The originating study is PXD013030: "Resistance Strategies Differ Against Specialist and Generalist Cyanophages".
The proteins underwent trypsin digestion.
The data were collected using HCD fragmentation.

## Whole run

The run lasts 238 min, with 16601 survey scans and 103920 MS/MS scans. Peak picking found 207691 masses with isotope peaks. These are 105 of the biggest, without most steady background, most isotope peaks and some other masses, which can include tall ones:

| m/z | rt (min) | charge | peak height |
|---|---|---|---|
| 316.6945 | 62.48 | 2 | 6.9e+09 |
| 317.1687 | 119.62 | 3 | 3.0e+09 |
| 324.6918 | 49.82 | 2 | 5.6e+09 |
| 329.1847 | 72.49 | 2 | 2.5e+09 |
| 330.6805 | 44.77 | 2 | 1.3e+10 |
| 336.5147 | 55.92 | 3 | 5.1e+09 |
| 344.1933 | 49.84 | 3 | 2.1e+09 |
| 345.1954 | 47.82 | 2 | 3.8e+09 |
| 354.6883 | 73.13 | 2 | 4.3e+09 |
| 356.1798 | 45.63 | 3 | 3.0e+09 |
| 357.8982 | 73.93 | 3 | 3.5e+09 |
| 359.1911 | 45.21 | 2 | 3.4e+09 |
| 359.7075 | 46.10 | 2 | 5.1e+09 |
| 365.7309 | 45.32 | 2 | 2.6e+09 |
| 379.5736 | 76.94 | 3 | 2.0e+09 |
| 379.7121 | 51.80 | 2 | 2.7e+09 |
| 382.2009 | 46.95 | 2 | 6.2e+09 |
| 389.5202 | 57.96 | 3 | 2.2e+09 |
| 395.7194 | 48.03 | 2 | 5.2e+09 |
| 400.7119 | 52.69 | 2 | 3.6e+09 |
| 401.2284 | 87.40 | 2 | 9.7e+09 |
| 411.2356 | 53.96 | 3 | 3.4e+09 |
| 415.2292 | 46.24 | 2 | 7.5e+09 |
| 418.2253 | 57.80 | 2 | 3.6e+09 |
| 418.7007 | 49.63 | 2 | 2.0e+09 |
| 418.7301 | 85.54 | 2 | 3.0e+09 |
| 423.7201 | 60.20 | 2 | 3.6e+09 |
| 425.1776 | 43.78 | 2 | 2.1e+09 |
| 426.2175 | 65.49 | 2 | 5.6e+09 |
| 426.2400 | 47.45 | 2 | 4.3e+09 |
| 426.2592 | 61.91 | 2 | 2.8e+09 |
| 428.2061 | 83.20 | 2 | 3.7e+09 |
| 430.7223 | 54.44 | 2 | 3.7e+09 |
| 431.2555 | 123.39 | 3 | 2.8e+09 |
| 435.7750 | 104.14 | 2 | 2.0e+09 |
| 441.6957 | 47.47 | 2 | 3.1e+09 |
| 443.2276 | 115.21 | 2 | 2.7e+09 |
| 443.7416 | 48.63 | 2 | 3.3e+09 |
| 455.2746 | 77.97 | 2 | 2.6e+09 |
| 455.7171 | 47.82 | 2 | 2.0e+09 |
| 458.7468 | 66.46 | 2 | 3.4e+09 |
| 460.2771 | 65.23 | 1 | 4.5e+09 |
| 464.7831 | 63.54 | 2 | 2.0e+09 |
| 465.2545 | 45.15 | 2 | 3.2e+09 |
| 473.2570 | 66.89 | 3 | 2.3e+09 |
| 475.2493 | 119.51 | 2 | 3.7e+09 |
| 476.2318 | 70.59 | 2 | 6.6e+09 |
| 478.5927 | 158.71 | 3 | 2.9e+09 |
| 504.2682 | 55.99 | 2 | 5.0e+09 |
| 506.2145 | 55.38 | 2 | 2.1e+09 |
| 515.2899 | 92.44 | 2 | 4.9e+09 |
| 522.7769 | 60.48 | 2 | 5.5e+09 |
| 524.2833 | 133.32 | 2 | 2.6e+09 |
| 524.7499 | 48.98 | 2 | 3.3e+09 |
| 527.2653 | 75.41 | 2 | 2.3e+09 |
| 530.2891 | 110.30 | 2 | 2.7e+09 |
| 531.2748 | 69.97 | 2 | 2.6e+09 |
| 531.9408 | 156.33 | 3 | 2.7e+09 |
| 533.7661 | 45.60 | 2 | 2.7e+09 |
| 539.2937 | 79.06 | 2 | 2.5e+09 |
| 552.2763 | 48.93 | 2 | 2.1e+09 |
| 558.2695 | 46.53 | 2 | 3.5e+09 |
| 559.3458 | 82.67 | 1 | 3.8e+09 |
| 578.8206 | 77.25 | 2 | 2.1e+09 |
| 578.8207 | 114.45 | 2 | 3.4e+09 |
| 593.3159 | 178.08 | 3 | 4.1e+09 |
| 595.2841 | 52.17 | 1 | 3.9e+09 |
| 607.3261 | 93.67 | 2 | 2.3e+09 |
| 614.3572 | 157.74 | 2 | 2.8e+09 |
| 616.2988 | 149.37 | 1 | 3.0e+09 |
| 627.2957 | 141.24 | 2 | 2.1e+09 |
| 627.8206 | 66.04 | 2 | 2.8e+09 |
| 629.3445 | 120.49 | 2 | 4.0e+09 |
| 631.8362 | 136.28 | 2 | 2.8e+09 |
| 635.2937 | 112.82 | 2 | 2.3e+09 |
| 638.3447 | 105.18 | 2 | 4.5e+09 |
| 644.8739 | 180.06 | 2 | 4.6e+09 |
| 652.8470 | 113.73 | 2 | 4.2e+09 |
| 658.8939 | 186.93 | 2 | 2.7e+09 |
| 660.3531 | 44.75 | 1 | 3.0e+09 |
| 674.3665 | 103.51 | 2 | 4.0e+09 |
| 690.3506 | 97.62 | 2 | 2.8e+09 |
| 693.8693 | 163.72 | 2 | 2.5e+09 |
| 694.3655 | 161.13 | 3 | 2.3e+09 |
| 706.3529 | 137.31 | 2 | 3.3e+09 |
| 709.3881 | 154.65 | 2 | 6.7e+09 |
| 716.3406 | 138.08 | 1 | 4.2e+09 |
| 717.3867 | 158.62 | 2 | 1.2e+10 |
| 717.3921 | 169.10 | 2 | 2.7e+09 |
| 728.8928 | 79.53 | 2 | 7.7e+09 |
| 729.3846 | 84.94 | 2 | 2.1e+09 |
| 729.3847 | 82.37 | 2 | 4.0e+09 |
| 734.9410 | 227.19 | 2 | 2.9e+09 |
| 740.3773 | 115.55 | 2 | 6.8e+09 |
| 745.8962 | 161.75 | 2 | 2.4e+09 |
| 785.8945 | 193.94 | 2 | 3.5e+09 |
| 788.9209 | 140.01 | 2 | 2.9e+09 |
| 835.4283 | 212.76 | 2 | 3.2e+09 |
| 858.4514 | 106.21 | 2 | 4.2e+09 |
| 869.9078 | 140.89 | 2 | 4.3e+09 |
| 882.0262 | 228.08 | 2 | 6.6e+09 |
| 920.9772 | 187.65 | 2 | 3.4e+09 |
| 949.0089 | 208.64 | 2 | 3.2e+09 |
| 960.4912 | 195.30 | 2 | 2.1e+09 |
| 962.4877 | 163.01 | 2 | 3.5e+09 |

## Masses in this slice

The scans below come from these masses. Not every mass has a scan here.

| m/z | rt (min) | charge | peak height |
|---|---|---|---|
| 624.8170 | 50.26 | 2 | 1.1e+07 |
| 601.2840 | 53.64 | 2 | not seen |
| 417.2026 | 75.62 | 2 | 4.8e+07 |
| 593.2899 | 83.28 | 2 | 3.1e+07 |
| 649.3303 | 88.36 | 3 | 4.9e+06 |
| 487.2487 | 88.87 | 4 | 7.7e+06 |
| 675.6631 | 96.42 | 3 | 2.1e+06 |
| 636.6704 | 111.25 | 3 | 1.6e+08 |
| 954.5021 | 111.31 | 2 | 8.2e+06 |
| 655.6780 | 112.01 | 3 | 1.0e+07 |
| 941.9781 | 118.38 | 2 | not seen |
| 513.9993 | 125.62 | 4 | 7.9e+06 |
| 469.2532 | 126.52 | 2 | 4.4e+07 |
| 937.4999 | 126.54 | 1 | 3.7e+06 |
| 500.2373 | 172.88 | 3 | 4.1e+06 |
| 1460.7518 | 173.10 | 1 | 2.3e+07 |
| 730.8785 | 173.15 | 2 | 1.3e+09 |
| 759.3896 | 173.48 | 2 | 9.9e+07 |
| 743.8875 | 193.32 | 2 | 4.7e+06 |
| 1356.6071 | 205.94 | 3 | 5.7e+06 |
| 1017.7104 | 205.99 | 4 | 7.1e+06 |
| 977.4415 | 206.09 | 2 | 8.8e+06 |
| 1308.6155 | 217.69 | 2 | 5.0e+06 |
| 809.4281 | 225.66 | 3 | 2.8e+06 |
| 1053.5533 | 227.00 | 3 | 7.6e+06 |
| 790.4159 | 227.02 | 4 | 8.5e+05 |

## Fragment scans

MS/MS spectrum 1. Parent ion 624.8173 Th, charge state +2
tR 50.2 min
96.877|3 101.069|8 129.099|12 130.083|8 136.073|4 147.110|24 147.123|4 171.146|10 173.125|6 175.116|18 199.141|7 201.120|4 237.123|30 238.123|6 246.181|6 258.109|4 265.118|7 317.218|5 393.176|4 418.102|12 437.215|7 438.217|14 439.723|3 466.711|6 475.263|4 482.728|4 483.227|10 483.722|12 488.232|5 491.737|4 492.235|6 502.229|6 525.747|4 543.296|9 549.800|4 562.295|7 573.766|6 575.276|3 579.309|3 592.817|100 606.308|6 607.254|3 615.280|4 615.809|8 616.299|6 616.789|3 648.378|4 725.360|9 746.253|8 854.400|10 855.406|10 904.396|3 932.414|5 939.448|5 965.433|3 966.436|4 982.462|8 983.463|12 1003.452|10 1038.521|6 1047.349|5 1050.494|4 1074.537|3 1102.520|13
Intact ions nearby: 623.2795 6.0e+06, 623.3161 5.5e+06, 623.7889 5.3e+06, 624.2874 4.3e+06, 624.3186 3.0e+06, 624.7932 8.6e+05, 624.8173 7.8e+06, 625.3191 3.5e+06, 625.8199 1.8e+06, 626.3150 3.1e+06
Peptide: VVGDREM[Oxidation]EAVK
Certainty: 99%
Annotated peaks:
- y2 +VK, 246.181
- y3 +A, 317.218
- y7²⁺, 439.723
- y9 +GD, 1050.494
- y9²⁺, 525.747
- y10²⁺ +V, 575.276
- b2 +VV, 199.141
- b8, 932.414
- b8²⁺, 466.711
- b9 +A, 1003.452
- b9²⁺, 502.229
- b10 +V, 1102.520
- y8-H2O²⁺, 488.232
- b9-CH4SO, 939.448
- b10-CH4SO, 1038.521
- prec-CH4SO²⁺, 592.817
- prec-H2O²⁺, 615.809
- prec-NH3²⁺, 616.299
Looks chimeric with: TYQEYSGKDR (2+, m/z 623.79): b2 265.118, b3 393.176, y4 475.263, y5 562.295, y6 725.360, y7 854.400, y8 982.462

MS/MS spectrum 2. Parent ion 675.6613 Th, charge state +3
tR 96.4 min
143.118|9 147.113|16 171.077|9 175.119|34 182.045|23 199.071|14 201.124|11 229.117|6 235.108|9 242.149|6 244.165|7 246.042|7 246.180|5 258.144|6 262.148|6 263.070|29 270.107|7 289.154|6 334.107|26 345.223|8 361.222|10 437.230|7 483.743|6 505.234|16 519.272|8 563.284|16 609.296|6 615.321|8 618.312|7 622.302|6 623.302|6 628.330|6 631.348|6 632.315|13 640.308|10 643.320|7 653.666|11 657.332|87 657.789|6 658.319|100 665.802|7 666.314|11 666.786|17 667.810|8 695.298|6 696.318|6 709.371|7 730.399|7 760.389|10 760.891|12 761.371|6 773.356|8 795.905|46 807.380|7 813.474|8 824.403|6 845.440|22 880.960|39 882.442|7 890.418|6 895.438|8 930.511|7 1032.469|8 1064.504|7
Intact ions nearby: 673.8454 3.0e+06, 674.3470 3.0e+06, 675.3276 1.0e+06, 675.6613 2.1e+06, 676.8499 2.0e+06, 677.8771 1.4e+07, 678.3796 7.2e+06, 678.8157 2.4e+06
Peptide: DM[Oxidation]AVAFRPSHADATYQVK with an M+2 precursor
Certainty: 99%
Annotated peaks:
- y1 +K, 147.113
- y2 +V, 246.180
- y7, 824.403
- y13²⁺, 760.389
- y14²⁺ +A, 795.905
- y15²⁺ +V, 845.440
- y16²⁺ +A, 880.960
- b2 +DM[Oxidation], 263.070
- b3 +A, 334.107
- b7, 807.380
- b12²⁺, 657.789
- b2-CH4SO, 199.071
- b3-CH4SO, 270.107
- prec-CH4SO³⁺, 653.666
- int(AVA), 242.149
- y13²⁺ M+1, 760.891

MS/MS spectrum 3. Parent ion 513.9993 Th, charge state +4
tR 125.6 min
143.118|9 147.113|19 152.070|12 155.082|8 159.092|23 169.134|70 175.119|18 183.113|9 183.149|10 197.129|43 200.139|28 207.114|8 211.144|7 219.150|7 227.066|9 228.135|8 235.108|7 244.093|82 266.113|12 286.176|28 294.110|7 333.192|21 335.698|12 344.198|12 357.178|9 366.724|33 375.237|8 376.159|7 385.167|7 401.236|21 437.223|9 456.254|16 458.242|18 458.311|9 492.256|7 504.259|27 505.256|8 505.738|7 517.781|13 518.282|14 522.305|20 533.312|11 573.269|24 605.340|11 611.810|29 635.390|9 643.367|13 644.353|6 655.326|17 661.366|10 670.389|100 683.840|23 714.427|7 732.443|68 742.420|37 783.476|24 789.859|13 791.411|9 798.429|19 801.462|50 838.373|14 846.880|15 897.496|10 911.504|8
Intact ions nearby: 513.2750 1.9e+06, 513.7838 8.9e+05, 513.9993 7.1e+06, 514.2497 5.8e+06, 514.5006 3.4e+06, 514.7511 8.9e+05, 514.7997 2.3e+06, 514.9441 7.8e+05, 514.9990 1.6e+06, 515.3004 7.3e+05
Peptide: PVFNDNGSGMHVHQSLWK
Certainty: 99%
Annotated peaks:
- y1 +K, 147.113
- y2 +W, 333.192
- y4 +SL, 533.312
- y5 +Q, 661.366
- y6 +H, 798.429
- y7 +V, 897.496
- y8²⁺ +H, 517.781
- y10²⁺ +GM, 611.810
- y11²⁺ +S, 655.326
- y11³⁺, 437.223
- y12²⁺ +G, 683.840
- b2 +PV, 197.129
- b3 +F, 344.198
- b4 +N, 458.242
- b5 +D, 573.269
- y5-H2O, 643.367
- y14-NH3²⁺, 789.859
- y15-NH3²⁺, 846.880
- a2, 169.134
- immonium W, 159.092
- y8²⁺ M+1, 518.282

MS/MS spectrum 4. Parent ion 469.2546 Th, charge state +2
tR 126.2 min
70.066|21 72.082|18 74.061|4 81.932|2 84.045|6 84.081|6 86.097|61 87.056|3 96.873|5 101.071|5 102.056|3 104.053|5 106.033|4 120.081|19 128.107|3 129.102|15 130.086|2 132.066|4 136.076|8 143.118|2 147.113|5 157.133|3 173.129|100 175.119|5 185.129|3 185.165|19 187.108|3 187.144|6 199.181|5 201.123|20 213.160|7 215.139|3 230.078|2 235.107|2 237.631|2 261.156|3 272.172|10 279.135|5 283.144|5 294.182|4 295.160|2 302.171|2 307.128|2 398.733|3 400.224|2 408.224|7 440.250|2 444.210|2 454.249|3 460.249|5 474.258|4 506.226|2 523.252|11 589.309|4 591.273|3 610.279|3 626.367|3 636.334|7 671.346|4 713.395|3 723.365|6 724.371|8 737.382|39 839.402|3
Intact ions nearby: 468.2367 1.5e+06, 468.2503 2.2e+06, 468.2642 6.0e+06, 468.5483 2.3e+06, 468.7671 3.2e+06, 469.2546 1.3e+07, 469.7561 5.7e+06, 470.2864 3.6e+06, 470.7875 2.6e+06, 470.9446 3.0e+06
Peptide: SITLDNFK
Certainty: 99%
Annotated peaks:
- y1 +K, 147.113
- y2 +F, 294.182
- y3 +N, 408.224
- y4 +D, 523.252
- y5 +L, 636.334
- y6 +T, 737.382
- b2 +SI, 201.123
- b3 +T, 302.171
- y1-H2O, 129.102
- y1-NH3, 130.086
- y4-NH3, 506.226
- a2, 173.129
- prec-H2O²⁺, 460.249
- int(IT-CO), 187.144
- int(IT), 215.139
- int(DN), 230.078
- int(TLDN), 444.210
- immonium T, 74.061
- immonium K-NH3, 84.081
- immonium L/I, 86.097
- immonium N, 87.056
- immonium F, 120.081

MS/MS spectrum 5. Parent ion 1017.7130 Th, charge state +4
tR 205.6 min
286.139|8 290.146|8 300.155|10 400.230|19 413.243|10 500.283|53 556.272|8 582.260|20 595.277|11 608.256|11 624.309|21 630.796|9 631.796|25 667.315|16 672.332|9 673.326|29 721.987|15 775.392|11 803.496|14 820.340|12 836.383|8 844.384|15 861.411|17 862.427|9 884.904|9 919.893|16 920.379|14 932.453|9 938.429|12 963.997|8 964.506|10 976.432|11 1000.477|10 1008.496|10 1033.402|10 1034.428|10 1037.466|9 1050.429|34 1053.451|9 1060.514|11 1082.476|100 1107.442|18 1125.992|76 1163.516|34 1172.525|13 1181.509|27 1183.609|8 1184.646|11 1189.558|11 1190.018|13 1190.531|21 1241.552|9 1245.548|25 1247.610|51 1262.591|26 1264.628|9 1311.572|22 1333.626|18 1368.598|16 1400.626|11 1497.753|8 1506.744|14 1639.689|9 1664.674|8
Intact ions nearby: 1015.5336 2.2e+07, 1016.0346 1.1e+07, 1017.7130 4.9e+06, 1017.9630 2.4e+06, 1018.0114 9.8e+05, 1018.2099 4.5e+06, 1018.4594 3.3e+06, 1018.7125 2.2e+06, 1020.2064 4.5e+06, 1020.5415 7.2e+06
Peptide: AGGFDANSC[Carbamidomethyl]AVLVALDQQSPDIAQGVDEADDHEGDPLDR
Certainty: 90%
Annotated peaks:
- y2 +DR, 290.146
- y4 +PL, 500.283
- y6 +GD, 672.332
- y8 +HE, 938.429
- y9 +D, 1053.451
- y15, 1639.689
- y15²⁺, 820.340
- y17²⁺ +AQ, 919.893
- y18²⁺ +I, 976.432
- y20²⁺ +PD, 1082.476
- y20³⁺, 721.987
- y21²⁺ +S, 1125.992
- y22²⁺ +Q, 1190.018
- y23³⁺ +Q, 836.383
- y24²⁺ +D, 1311.572
- b11, 1050.429
- b12 +L, 1163.516
- b13 +V, 1262.591
- b14 +A, 1333.626
- y22-NH3²⁺, 1181.509
- b11-NH3, 1033.402
- b13-NH3, 1245.548
- int(ALD), 300.155

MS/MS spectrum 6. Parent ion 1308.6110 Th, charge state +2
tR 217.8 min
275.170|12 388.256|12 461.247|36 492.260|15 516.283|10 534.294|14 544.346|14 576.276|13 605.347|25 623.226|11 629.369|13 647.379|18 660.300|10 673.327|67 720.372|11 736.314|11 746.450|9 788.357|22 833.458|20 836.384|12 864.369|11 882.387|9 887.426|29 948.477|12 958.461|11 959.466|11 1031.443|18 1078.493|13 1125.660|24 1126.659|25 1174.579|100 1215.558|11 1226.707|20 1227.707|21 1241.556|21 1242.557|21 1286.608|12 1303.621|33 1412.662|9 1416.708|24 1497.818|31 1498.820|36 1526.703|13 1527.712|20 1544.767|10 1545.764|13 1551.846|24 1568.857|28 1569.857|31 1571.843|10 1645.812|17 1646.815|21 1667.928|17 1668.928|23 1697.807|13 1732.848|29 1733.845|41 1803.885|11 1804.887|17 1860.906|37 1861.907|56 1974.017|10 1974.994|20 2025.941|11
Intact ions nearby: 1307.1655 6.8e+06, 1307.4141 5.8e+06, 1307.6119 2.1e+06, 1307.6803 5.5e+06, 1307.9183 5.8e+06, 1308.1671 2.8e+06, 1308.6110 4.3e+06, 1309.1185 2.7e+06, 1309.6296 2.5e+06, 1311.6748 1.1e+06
Peptide: TMC[Carbamidomethyl]TFLGASTQLEPEDLDLSMVR with an M+2 precursor
Certainty: 90%
Annotated peaks:
- y4, 492.260
- y5 +L, 605.347
- y6 +D, 720.372
- y7 +L, 833.458
- y8 +D, 948.477
- y10 +PE, 1174.579
- y11 +E, 1303.621
- y12 +L, 1416.708
- y13 +Q, 1544.767
- y14 +T, 1645.812
- y15 +S, 1732.848
- y16 +A, 1803.885
- y17 +G, 1860.906
- b8, 882.387
- y11-NH3, 1286.608
- b6-H2O, 736.314
- b8-H2O, 864.369
- y13 M+1, 1545.764
- y14 M+1, 1646.815
- y15 M+1, 1733.845
- y16 M+1, 1804.887
- y17 M+1, 1861.907

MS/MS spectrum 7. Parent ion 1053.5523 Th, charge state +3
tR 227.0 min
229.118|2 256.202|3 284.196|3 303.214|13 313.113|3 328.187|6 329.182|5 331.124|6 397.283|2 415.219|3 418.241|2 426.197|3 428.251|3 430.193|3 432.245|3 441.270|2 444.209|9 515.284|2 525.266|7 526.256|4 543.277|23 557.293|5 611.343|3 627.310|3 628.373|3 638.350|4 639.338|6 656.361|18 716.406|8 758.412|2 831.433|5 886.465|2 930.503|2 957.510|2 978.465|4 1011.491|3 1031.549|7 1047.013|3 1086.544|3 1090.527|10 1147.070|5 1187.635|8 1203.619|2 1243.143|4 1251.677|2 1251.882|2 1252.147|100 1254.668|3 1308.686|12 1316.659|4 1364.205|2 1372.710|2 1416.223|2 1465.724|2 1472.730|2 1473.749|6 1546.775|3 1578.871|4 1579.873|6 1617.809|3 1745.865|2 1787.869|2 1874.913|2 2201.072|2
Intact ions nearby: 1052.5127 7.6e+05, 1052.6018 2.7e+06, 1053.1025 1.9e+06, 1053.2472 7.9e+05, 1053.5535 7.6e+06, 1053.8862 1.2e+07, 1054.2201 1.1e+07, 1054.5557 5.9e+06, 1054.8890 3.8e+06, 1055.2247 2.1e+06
Peptide: VLDSQIPLLSAFEQAETEGVTVDQAVDKR
Certainty: 99%
Annotated peaks:
- y2 +KR, 303.214
- y3 +D, 418.241
- y6 +QAV, 716.406
- y7 +D, 831.433
- y8 +V, 930.503
- y9 +T, 1031.549
- y11 +GV, 1187.635
- y14 +ETE, 1546.775
- y15 +A, 1617.809
- y16 +Q, 1745.865
- y17 +E, 1874.913
- y18²⁺ +F, 1011.491
- y19²⁺ +A, 1047.013
- y20²⁺ +S, 1090.527
- y21²⁺ +L, 1147.070
- y22²⁺ +L, 1203.619
- y23²⁺ +P, 1252.147
- y24²⁺ +I, 1308.686
- y25²⁺ +Q, 1372.710
- y26²⁺ +S, 1416.223
- y27²⁺ +D, 1473.749
- b3 +VLD, 328.187
- b4 +S, 415.219
- b5 +Q, 543.277
- b6 +I, 656.361
- y10-NH3²⁺, 557.293
- y23-H2O²⁺, 1243.143
- y25-NH3²⁺, 1364.205
- b5-H2O, 525.266
- b5-NH3, 526.256
- b6-H2O, 638.350
- b6-NH3, 639.338
- a5, 515.284
- int(LD), 229.118
- int(DSQ-H2O), 313.113
- int(SQI), 329.182
- int(DSQ), 331.124
- int(QAET), 430.193
- int(LDSQ), 444.209

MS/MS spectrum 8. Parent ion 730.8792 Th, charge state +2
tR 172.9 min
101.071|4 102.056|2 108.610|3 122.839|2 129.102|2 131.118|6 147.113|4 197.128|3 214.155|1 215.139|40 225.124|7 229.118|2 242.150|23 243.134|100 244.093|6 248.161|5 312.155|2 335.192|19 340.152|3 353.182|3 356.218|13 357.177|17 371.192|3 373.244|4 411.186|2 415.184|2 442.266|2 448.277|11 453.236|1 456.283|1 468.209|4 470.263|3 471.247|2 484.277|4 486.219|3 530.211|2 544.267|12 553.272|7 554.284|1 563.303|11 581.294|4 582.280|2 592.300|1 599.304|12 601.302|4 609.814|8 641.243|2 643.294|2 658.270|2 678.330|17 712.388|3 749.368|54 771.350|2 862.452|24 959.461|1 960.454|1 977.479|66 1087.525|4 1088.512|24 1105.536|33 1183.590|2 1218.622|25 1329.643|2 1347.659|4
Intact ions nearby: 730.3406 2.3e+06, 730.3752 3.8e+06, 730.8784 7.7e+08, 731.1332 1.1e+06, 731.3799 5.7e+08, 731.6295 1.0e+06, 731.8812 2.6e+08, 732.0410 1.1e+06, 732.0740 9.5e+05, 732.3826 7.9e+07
Peptide: LEIQDIADDISTK
Certainty: 99%
Annotated peaks:
- y1 +K, 147.113
- y2 +T, 248.161
- y3 +S, 335.192
- y4 +I, 448.277
- y5 +D, 563.303
- y6 +D, 678.330
- y7 +A, 749.368
- y8 +I, 862.452
- y9 +D, 977.479
- y10 +Q, 1105.536
- y10²⁺, 553.272
- y11 +I, 1218.622
- y11²⁺, 609.814
- y12 +E, 1347.659
- b2 +LE, 243.134
- b3 +I, 356.218
- b4 +Q, 484.277
- b5 +D, 599.304
- b6 +I, 712.388
- y1-H2O, 129.102
- y9-H2O, 959.461
- y9-NH3, 960.454
- y10-H2O, 1087.525
- y10-NH3, 1088.512
- y10-H2O²⁺, 544.267
- y11-NH3²⁺, 601.302
- y12-H2O, 1329.643
- b2-H2O, 225.124
- b5-H2O, 581.294
- b5-NH3, 582.280
- a2, 215.139
- a4, 456.283
- int(IQ-CO), 214.155
- int(DI), 229.118
- int(IQ), 242.150
- int(QD), 244.093
- int(EIQ-H2O), 353.182
- int(IQD), 357.177
- int(EIQ), 371.192
- int(DIAD), 415.184
- int(IQDI), 470.263
- int(EIQD), 486.219
- immonium Q, 101.071
- immonium E, 102.056

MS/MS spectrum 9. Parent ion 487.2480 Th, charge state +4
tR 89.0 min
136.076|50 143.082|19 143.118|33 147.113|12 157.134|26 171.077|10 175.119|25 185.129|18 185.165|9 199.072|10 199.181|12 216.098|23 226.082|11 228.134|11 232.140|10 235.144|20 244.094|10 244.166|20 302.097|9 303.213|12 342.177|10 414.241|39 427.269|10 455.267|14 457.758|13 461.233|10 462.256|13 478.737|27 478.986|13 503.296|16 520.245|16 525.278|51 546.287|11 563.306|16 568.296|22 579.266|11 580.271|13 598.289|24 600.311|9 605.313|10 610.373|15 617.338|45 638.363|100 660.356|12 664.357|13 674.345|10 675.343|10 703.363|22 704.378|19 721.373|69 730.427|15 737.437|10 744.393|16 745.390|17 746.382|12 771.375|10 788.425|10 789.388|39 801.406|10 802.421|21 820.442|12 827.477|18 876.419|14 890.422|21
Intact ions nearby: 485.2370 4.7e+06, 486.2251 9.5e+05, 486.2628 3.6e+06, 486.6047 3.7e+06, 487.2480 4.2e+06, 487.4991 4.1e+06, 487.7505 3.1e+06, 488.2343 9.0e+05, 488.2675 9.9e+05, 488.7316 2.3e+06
Peptide: NEGTERPFTSPLNAEKR
Certainty: 99%
Annotated peaks:
- y1 +R, 175.119
- y2 +K, 303.213
- y4 +AE, 503.296
- y5 +N, 617.338
- y6 +L, 730.427
- y7 +P, 827.477
- y7²⁺, 414.241
- y8²⁺ +S, 457.758
- y15³⁺, 568.296
- b2 +NE, 244.094
- y5-NH3, 600.311
- b2-H2O, 226.082
- a2, 216.098

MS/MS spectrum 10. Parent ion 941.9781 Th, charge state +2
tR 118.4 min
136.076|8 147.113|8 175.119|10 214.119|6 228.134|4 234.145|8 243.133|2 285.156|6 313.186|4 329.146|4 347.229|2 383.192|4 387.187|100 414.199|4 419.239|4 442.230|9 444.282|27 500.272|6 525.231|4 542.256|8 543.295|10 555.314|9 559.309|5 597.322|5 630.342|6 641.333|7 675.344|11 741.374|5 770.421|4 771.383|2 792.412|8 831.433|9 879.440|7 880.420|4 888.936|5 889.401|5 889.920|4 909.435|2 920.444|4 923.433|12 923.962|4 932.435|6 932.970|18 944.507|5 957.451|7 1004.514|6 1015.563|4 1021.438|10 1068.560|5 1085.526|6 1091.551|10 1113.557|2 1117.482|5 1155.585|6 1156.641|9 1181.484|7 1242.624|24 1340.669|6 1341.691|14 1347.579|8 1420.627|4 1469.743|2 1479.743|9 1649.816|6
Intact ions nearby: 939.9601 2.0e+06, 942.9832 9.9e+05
Peptide: no peptide assigned

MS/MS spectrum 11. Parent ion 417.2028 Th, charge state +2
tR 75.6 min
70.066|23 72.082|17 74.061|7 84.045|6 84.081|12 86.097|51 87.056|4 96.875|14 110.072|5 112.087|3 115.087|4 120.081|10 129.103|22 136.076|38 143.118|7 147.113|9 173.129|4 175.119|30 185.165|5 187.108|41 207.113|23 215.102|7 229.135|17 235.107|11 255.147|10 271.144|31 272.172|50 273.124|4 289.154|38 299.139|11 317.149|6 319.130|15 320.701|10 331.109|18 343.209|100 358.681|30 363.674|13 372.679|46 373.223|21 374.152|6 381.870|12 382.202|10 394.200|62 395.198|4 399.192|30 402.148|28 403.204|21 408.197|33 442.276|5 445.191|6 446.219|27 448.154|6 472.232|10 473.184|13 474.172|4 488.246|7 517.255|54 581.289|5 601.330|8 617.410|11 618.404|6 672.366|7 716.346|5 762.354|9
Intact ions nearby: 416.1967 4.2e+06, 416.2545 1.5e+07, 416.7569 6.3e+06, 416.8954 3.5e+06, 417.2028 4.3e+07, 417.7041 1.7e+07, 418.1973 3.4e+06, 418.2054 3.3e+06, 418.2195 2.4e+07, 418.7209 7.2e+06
Peptide: no confident match

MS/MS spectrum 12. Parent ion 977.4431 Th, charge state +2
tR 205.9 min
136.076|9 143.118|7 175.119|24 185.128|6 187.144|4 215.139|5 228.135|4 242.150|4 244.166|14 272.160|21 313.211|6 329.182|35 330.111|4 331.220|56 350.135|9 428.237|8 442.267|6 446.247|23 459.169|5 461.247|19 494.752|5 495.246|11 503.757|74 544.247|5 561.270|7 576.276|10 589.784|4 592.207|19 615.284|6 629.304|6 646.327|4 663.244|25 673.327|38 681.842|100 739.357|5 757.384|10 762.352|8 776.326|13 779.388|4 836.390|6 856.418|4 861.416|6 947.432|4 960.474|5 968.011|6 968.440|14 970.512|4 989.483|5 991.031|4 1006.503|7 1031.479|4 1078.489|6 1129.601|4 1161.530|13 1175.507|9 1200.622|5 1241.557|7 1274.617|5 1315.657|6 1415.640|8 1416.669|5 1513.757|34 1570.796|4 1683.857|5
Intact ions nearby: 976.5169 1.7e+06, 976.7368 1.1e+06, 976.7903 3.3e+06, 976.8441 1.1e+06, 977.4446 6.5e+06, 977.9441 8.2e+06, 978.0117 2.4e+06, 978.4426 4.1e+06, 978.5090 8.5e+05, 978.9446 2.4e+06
Peptide: C[Pyro-carbamidomethyl]VSFDALGDQVFADDRR
Certainty: 70%
Annotated peaks:
- y1 +R, 175.119
- y2 +R, 331.220
- y3 +D, 446.247
- y4 +D, 561.270
- y6 +FA, 779.388
- y8 +QV, 1006.503
- y8²⁺, 503.757
- y10²⁺ +GD, 589.784
- y11²⁺ +L, 646.327
- y12²⁺ +A, 681.842
- y13²⁺ +D, 739.357
- y15²⁺ +SF, 856.418
- b3 +C[Pyro-carbamidomethyl]VS, 330.111
- b5 +FD, 592.207
- b6 +A, 663.244
- b7 +L, 776.326
- b11, 1175.507
- y2-H2O, 313.211
- y3-H2O, 428.237
- y4-NH3, 544.247
- y5-NH3, 615.284
- y6-NH3, 762.352
- y7-NH3, 861.416
- y8-NH3, 989.483
- y8-H2O²⁺, 494.752
- y8-NH3²⁺, 495.246
- y10-NH3, 1161.530
- y11-NH3, 1274.617
- y12-NH3²⁺, 673.327
- b4-H2O, 459.169
- prec-H2O²⁺, 968.440
- int(AL), 185.128
- int(QV), 228.135
- int(ALG), 242.150
- int(SFD), 350.135

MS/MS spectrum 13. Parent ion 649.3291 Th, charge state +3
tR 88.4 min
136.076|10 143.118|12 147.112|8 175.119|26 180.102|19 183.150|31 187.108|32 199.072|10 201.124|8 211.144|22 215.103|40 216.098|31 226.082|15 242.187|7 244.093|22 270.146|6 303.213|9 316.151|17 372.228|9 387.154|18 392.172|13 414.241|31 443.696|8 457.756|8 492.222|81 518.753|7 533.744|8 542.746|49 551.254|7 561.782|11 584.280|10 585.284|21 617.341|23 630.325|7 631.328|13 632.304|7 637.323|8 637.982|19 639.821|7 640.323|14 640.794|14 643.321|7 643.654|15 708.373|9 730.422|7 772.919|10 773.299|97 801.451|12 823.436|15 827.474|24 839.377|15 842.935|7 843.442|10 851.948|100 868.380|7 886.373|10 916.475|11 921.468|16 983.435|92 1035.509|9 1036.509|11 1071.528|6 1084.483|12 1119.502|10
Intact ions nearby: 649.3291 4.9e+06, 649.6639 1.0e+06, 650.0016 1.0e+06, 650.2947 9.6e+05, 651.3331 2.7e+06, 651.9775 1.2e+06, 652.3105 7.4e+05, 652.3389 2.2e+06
Same neutral mass as scan 9, in a different charge state. Shared peaks include that scan's b2, y1, y2, y5, y6, y7, y7²⁺ and y8²⁺.
Peptide: NEGTERPFTSPLNAEKR
Certainty: 99%
Annotated peaks:
- y1 +R, 175.119
- y2 +K, 303.213
- y5 +NAE, 617.341
- y6 +L, 730.422
- y7 +P, 827.474
- y7²⁺, 414.241
- y8²⁺ +S, 457.756
- y13²⁺, 772.919
- y14²⁺ +T, 823.436
- y15²⁺ +G, 851.948
- y16²⁺ +E, 916.475
- b2 +NE, 244.093
- b10, 1119.502
- y15-NH3²⁺, 843.442
- b2-H2O, 226.082
- b10-H2O²⁺, 551.254
- a2, 216.098
- prec-H2O³⁺, 643.321
- prec-NH3³⁺, 643.654

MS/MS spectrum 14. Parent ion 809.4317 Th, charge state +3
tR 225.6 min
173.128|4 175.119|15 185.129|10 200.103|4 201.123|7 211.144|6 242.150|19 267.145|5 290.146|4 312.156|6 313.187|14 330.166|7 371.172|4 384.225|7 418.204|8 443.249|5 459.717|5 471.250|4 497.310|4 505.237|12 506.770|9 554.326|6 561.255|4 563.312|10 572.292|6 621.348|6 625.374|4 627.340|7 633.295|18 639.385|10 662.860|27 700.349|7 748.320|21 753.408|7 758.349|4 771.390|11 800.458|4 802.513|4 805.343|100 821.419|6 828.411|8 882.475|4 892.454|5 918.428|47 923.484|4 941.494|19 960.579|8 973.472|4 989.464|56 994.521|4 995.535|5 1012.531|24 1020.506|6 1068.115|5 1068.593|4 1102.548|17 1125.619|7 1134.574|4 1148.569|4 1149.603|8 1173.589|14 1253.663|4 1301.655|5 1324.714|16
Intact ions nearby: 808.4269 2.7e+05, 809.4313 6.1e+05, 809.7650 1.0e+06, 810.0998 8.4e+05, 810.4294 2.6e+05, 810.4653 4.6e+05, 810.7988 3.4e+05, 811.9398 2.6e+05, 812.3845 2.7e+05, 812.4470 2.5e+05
Peptide: LSELEQAGIALQAIAIGDQSGADR
Certainty: 90%
Annotated peaks:
- y1 +R, 175.119
- y2 +D, 290.146
- y4 +GA, 418.204
- y5 +S, 505.237
- y6 +Q, 633.295
- y7 +D, 748.320
- y8 +G, 805.343
- y9 +I, 918.428
- y9²⁺, 459.717
- y10 +A, 989.464
- y11 +I, 1102.548
- y12 +A, 1173.589
- y13 +Q, 1301.655
- b2 +LS, 201.123
- b3 +E, 330.166
- b4 +L, 443.249
- b5 +E, 572.292
- b6 +Q, 700.349
- b7 +A, 771.390
- b8 +G, 828.411
- b9 +I, 941.494
- b10 +A, 1012.531
- b11 +L, 1125.619
- b12 +Q, 1253.663
- b13 +A, 1324.714
- y23-NH3²⁺, 1148.569
- b3-H2O, 312.156
- b9-H2O, 923.484
- b10-H2O, 994.521
- a2, 173.128
- int(IA), 185.129
- int(QA), 200.103
- int(LQ), 242.150
- int(ALQ), 313.187
- int(ALQA), 384.225

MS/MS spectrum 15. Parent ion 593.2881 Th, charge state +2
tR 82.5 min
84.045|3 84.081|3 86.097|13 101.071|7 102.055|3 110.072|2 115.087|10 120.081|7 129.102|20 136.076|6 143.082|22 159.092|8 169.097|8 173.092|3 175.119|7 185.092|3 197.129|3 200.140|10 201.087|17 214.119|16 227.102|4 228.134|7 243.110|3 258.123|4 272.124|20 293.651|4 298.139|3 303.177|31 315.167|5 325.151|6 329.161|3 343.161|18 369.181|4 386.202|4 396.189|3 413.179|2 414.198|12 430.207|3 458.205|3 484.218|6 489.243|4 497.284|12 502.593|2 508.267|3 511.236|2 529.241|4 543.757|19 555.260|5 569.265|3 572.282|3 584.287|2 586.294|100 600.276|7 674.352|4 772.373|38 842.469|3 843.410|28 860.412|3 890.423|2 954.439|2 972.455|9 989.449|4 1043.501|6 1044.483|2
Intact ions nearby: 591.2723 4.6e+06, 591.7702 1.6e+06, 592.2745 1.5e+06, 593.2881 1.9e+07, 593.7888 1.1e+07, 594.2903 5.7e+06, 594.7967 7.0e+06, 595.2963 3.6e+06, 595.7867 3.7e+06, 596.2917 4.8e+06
Peptide: AAAEAWPADQR
Certainty: 99%
Annotated peaks:
- y1 +R, 175.119
- y2 +Q, 303.177
- y4 +AD, 489.243
- y5 +P, 586.294
- y5²⁺, 293.651
- y6 +W, 772.373
- y7 +A, 843.410
- y8 +E, 972.455
- b2 +AA, 143.082
- b3 +A, 214.119
- b4 +E, 343.161
- b5 +A, 414.198
- b6 +W, 600.276
- y5-NH3, 569.265
- y8-H2O, 954.439
- b4-H2O, 325.151
- b5-H2O, 396.189
- a2, 115.087
- a4, 315.167
- a5, 386.202
- a6, 572.282
- int(PA), 169.097
- int(AE-CO), 173.092
- int(AE), 201.087
- int(AW), 258.123
- int(AAE), 272.124
- int(AEAW), 458.205
- int(EAWP), 484.218
- immonium E-H2O, 84.045
- immonium Q, 101.071
- immonium E, 102.055
- immonium W, 159.092

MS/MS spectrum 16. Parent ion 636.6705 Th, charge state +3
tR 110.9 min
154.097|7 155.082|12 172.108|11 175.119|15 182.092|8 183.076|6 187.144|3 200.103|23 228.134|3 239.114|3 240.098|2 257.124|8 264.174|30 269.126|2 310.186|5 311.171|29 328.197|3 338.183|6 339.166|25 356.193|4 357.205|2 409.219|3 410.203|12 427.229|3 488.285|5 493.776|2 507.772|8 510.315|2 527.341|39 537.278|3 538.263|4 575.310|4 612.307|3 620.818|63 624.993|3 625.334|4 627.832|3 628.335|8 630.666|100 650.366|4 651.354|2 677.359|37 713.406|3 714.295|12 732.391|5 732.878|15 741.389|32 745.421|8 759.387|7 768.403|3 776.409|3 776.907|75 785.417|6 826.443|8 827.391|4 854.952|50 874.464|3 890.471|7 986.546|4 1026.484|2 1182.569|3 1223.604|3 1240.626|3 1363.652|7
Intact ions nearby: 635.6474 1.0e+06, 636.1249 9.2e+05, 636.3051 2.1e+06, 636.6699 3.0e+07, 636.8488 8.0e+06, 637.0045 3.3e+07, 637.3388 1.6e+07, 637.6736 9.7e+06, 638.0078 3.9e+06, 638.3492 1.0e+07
Peptide: QAGVAQLPEATEADPVRR
Certainty: 99%
Annotated peaks:
- y1 +R, 175.119
- y4 +PVR, 527.341
- y4²⁺, 264.174
- y6 +AD, 713.406
- y6²⁺, 357.205
- y9²⁺ +ATE, 507.772
- y11 +PE, 1240.626
- y11²⁺, 620.818
- y12²⁺ +L, 677.359
- y13²⁺ +Q, 741.389
- y14²⁺ +A, 776.907
- y15²⁺ +V, 826.443
- y16²⁺ +G, 854.952
- y17²⁺ +A, 890.471
- b2 +QA, 200.103
- b3 +G, 257.124
- b4 +V, 356.193
- b5 +A, 427.229
- y4-NH3, 510.315
- y11-NH3, 1223.604
- y11-NH3²⁺, 612.307
- y13-NH3²⁺, 732.878
- b2-H2O, 182.092
- b2-NH3, 183.076
- b3-H2O, 239.114
- b3-NH3, 240.098
- b4-H2O, 338.183
- b4-NH3, 339.166
- b5-H2O, 409.219
- b5-NH3, 410.203
- b6-H2O, 537.278
- b6-NH3, 538.263
- b7-H2O, 650.366
- b14-H2O, 1363.652
- a2, 172.108
- a4, 328.197
- prec-H2O³⁺, 630.666
- int(AGV), 228.134

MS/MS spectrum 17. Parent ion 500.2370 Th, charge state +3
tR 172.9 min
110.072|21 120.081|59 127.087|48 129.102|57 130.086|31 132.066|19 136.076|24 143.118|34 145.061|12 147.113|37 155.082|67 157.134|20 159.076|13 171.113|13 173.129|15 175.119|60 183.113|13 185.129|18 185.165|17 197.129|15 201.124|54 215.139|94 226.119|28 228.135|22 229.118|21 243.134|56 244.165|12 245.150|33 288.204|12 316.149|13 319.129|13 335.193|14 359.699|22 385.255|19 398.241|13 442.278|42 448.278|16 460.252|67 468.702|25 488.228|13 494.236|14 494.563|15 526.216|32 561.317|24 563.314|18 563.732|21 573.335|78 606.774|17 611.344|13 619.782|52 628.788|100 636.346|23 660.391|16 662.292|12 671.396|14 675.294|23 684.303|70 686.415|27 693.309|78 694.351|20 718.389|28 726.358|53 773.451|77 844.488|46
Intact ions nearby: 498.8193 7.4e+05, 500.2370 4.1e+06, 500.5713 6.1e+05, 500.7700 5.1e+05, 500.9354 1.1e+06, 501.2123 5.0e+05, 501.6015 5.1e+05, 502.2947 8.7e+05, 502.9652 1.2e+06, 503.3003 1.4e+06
Compared with scan 8, this peptide measures about 37.95 Da heavier. Recurring here: scan 8's b2, y1, y3 and y4. Shifted by that mass, divided by the ion's charge: scan 8's y11²⁺ to 628.788.
Peptide: LEIQDIADDISTK, carrying a calcium ion in place of two protons (+37.947 Da) at an undetermined site
Certainty: 90%
Annotated peaks:
- y1 +K, 147.113
- y3 +ST, 335.193
- y4 +I, 448.278
- y11²⁺, 628.788
- y12²⁺ +E, 693.309
- b2 +LE, 243.134
- y1-H2O, 129.102
- y1-NH3, 130.086
- y10-NH3²⁺, 563.732
- y11-H2O²⁺, 619.782
- y12-H2O²⁺, 684.303
- a2, 215.139
- prec-H2O³⁺, 494.236
- prec-NH3³⁺, 494.563
- int(DIS), 316.149

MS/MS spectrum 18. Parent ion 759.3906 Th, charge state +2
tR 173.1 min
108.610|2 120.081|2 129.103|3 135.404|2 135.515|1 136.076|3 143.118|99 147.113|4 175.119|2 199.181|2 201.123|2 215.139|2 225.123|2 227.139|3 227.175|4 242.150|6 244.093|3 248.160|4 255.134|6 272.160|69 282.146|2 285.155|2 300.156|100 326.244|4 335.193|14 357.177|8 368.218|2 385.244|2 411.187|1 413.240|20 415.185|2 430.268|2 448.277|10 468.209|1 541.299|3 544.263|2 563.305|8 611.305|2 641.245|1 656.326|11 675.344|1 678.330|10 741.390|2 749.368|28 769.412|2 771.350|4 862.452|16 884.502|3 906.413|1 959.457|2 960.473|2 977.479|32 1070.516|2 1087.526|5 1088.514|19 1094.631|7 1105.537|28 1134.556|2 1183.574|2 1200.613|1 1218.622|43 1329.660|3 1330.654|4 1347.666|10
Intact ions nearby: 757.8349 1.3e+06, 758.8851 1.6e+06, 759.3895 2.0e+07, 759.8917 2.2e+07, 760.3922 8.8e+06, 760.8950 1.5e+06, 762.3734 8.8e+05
Against scan 8, this peptide measures about 57.02 Da heavier. The peaks in common include scan 8's y5, y6, y7, y8, y9, y10, y11 and y12. Shifted by that mass: that scan's b2 to 300.156, b3 to 413.240, b4 to 541.299, b5 to 656.326, b6 to 769.412.
Peptide: [Carbamidomethyl]-LEIQDIADDISTK
Certainty: 75%
Annotated peaks:
- y1 +K, 147.113
- y2 +T, 248.160
- y3 +S, 335.193
- y4 +I, 448.277
- y5 +D, 563.305
- y6 +D, 678.330
- y7 +A, 749.368
- y8 +I, 862.452
- y9 +D, 977.479
- y10 +Q, 1105.537
- y11 +I, 1218.622
- y12 +E, 1347.666
- b2 +[Carbamidomethyl]-LE, 300.156
- b3 +I, 413.240
- b4 +Q, 541.299
- b5 +D, 656.326
- b6 +I, 769.412
- b10, 1183.574
- y1-H2O, 129.103
- y4-H2O, 430.268
- y10-H2O, 1087.526
- y10-NH3, 1088.514
- y10-H2O²⁺, 544.263
- y11-H2O, 1200.613
- y12-H2O, 1329.660
- b2-H2O, 282.146
- a1, 143.118
- a2, 272.160
- a3, 385.244
- int(IS), 201.123
- int(IQ), 242.150
- int(QD), 244.093
- int(IQD), 357.177
- int(DIAD), 415.185
- y12-H2O M+1, 1330.654

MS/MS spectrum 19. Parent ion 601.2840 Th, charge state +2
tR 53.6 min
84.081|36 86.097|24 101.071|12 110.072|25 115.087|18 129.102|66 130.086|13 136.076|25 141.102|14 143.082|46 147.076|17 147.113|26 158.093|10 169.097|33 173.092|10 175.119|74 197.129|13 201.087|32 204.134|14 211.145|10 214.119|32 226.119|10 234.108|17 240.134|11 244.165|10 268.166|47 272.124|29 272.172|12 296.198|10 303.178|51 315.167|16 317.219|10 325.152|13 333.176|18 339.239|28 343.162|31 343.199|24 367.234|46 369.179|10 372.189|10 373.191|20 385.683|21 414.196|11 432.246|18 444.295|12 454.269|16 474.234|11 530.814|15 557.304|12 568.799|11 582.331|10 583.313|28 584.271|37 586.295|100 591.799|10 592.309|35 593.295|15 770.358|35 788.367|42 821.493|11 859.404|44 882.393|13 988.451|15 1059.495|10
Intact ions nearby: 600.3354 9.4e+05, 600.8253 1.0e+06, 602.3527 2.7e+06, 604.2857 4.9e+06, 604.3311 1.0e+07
Relative to scan 15, this peptide measures about 15.99 Da heavier. Shared peaks include scan 15's b2, b3, b4, b5, y1, y2 and y5. Moved by the same mass: that scan's y6 to 788.367, y7 to 859.404, y8 to 988.451.
Peptide: AAAEAW[Oxidation]PADQR
Certainty: 75%
Annotated peaks:
- y1 +R, 175.119
- y2 +Q, 303.178
- y5 +PAD, 586.295
- y6 +W[Oxidation], 788.367
- y7 +A, 859.404
- y8 +E, 988.451
- y9 +A, 1059.495
- b2 +AA, 143.082
- b3 +A, 214.119
- b4 +E, 343.162
- b5 +A, 414.196
- y1-NH3, 158.093
- y6-H2O, 770.358
- y6-H2O²⁺, 385.683
- b4-H2O, 325.152
- a2, 115.087
- a4, 315.167
- int(AAE), 272.124
- immonium Q, 101.071

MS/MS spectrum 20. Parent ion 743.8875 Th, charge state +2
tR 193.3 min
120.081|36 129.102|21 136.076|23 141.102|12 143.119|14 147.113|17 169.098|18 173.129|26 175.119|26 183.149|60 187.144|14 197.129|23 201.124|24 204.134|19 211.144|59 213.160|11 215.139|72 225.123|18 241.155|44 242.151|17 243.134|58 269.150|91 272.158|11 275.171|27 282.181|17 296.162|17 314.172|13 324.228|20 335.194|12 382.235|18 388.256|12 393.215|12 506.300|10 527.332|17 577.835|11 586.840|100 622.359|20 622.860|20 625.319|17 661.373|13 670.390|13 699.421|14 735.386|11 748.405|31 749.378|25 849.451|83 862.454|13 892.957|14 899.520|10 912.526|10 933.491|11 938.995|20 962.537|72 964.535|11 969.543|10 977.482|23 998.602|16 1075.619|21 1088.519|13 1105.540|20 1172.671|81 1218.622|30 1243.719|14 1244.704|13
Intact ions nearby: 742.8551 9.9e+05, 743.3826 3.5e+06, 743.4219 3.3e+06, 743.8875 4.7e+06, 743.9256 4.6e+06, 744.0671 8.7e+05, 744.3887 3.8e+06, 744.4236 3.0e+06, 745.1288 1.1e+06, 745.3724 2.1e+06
Against scan 8, the neutral mass is about 26.02 Da heavier. Recurring here: scan 8's y1, y3, y7, y8, y9, y10 and y11. Shifted by that mass: that scan's b2 to 269.150, b3 to 382.235, b5 to 625.319.
Peptide: [Delta:H(2)C(2)]-LEIQDIADDISTK
Certainty: 80%
Annotated peaks:
- y1 +K, 147.113
- y3 +ST, 335.194
- y7, 749.378
- y8 +I, 862.454
- y9 +D, 977.482
- y10 +Q, 1105.540
- y11 +I, 1218.622
- b2 +[Delta:H(2)C(2)]-LE, 269.150
- b3 +I, 382.235
- b5 +QD, 625.319
- y1-H2O, 129.102
- y10-NH3, 1088.519
- a2, 241.155

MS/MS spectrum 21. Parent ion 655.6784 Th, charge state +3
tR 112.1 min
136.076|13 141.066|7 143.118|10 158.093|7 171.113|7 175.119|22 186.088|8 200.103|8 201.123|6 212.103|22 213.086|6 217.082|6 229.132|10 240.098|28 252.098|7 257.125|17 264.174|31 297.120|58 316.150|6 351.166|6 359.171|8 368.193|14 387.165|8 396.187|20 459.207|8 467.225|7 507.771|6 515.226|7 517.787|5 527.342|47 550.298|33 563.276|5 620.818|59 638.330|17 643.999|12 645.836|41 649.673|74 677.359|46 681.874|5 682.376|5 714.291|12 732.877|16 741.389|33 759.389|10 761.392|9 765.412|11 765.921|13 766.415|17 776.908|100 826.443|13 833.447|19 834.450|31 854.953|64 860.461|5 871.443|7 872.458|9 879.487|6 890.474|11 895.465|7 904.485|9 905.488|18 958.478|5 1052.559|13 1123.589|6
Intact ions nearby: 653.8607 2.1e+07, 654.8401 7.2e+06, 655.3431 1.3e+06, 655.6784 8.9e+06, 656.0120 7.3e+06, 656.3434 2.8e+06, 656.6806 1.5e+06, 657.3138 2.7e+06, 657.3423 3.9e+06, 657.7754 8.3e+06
Peptide: [Carbamidomethyl]-QAGVAQLPEATEADPVRR
Certainty: 45%
Annotated peaks:
- y1 +R, 175.119
- y4 +PVR, 527.342
- y4²⁺, 264.174
- y9²⁺, 507.771
- y11²⁺ +PE, 620.818
- y12²⁺ +L, 677.359
- y13²⁺ +Q, 741.389
- y14²⁺ +A, 776.908
- y15²⁺ +V, 826.443
- y16²⁺ +G, 854.953
- y17²⁺ +A, 890.474
- b1 +[Carbamidomethyl]-Q, 186.088
- b2 +A, 257.125
- y13-NH3²⁺, 732.877
- b2-NH3, 240.098
- b3-NH3, 297.120
- b4-NH3, 396.187
- b5-NH3, 467.225
- a1, 158.093
- a2, 229.132
- prec-H2O³⁺, 649.673
- int(VA-CO), 143.118
- int(VA), 171.113
- int(AQ), 200.103
- int(DP), 213.086

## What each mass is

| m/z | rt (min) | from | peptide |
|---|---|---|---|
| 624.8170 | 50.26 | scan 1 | VVGDREM[Oxidation]EAVK |
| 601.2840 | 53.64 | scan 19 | AAAEAW[Oxidation]PADQR (uncertain) |
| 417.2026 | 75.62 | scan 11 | no label |
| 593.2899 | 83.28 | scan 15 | AAAEAWPADQR |
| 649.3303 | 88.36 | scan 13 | NEGTERPFTSPLNAEKR |
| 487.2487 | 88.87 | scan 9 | NEGTERPFTSPLNAEKR |
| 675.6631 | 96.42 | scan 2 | DM[Oxidation]AVAFRPSHADATYQVK with an M+2 precursor |
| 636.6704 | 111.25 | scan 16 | QAGVAQLPEATEADPVRR |
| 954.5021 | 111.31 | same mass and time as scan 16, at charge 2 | QAGVAQLPEATEADPVRR |
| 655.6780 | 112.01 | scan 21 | [Carbamidomethyl]-QAGVAQLPEATEADPVRR (only a guess) |
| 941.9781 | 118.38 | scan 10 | no label |
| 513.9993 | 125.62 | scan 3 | PVFNDNGSGMHVHQSLWK |
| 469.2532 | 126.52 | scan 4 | SITLDNFK |
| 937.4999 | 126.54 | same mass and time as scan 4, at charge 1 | SITLDNFK |
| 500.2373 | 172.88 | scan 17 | LEIQDIADDISTK with a calcium ion in place of two protons (+37.947 Da) (unlocalised) |
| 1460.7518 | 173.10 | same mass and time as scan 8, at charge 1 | LEIQDIADDISTK |
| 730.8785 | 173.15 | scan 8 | LEIQDIADDISTK |
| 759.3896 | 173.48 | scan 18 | [Carbamidomethyl]-LEIQDIADDISTK (uncertain) |
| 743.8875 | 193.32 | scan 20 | [Delta:H(2)C(2)]-LEIQDIADDISTK (uncertain) |
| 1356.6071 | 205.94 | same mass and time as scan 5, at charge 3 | AGGFDANSC[Carbamidomethyl]AVLVALDQQSPDIAQGVDEADDHEGDPLDR |
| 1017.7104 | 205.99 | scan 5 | AGGFDANSC[Carbamidomethyl]AVLVALDQQSPDIAQGVDEADDHEGDPLDR |
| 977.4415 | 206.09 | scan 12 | C[Pyro-carbamidomethyl]VSFDALGDQVFADDRR (uncertain) |
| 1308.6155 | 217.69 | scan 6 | TMC[Carbamidomethyl]TFLGASTQLEPEDLDLSMVR with an M+2 precursor |
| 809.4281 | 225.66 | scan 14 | LSELEQAGIALQAIAIGDQSGADR |
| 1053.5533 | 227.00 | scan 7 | VLDSQIPLLSAFEQAETEGVTVDQAVDKR |
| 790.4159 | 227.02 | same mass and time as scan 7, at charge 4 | VLDSQIPLLSAFEQAETEGVTVDQAVDKR |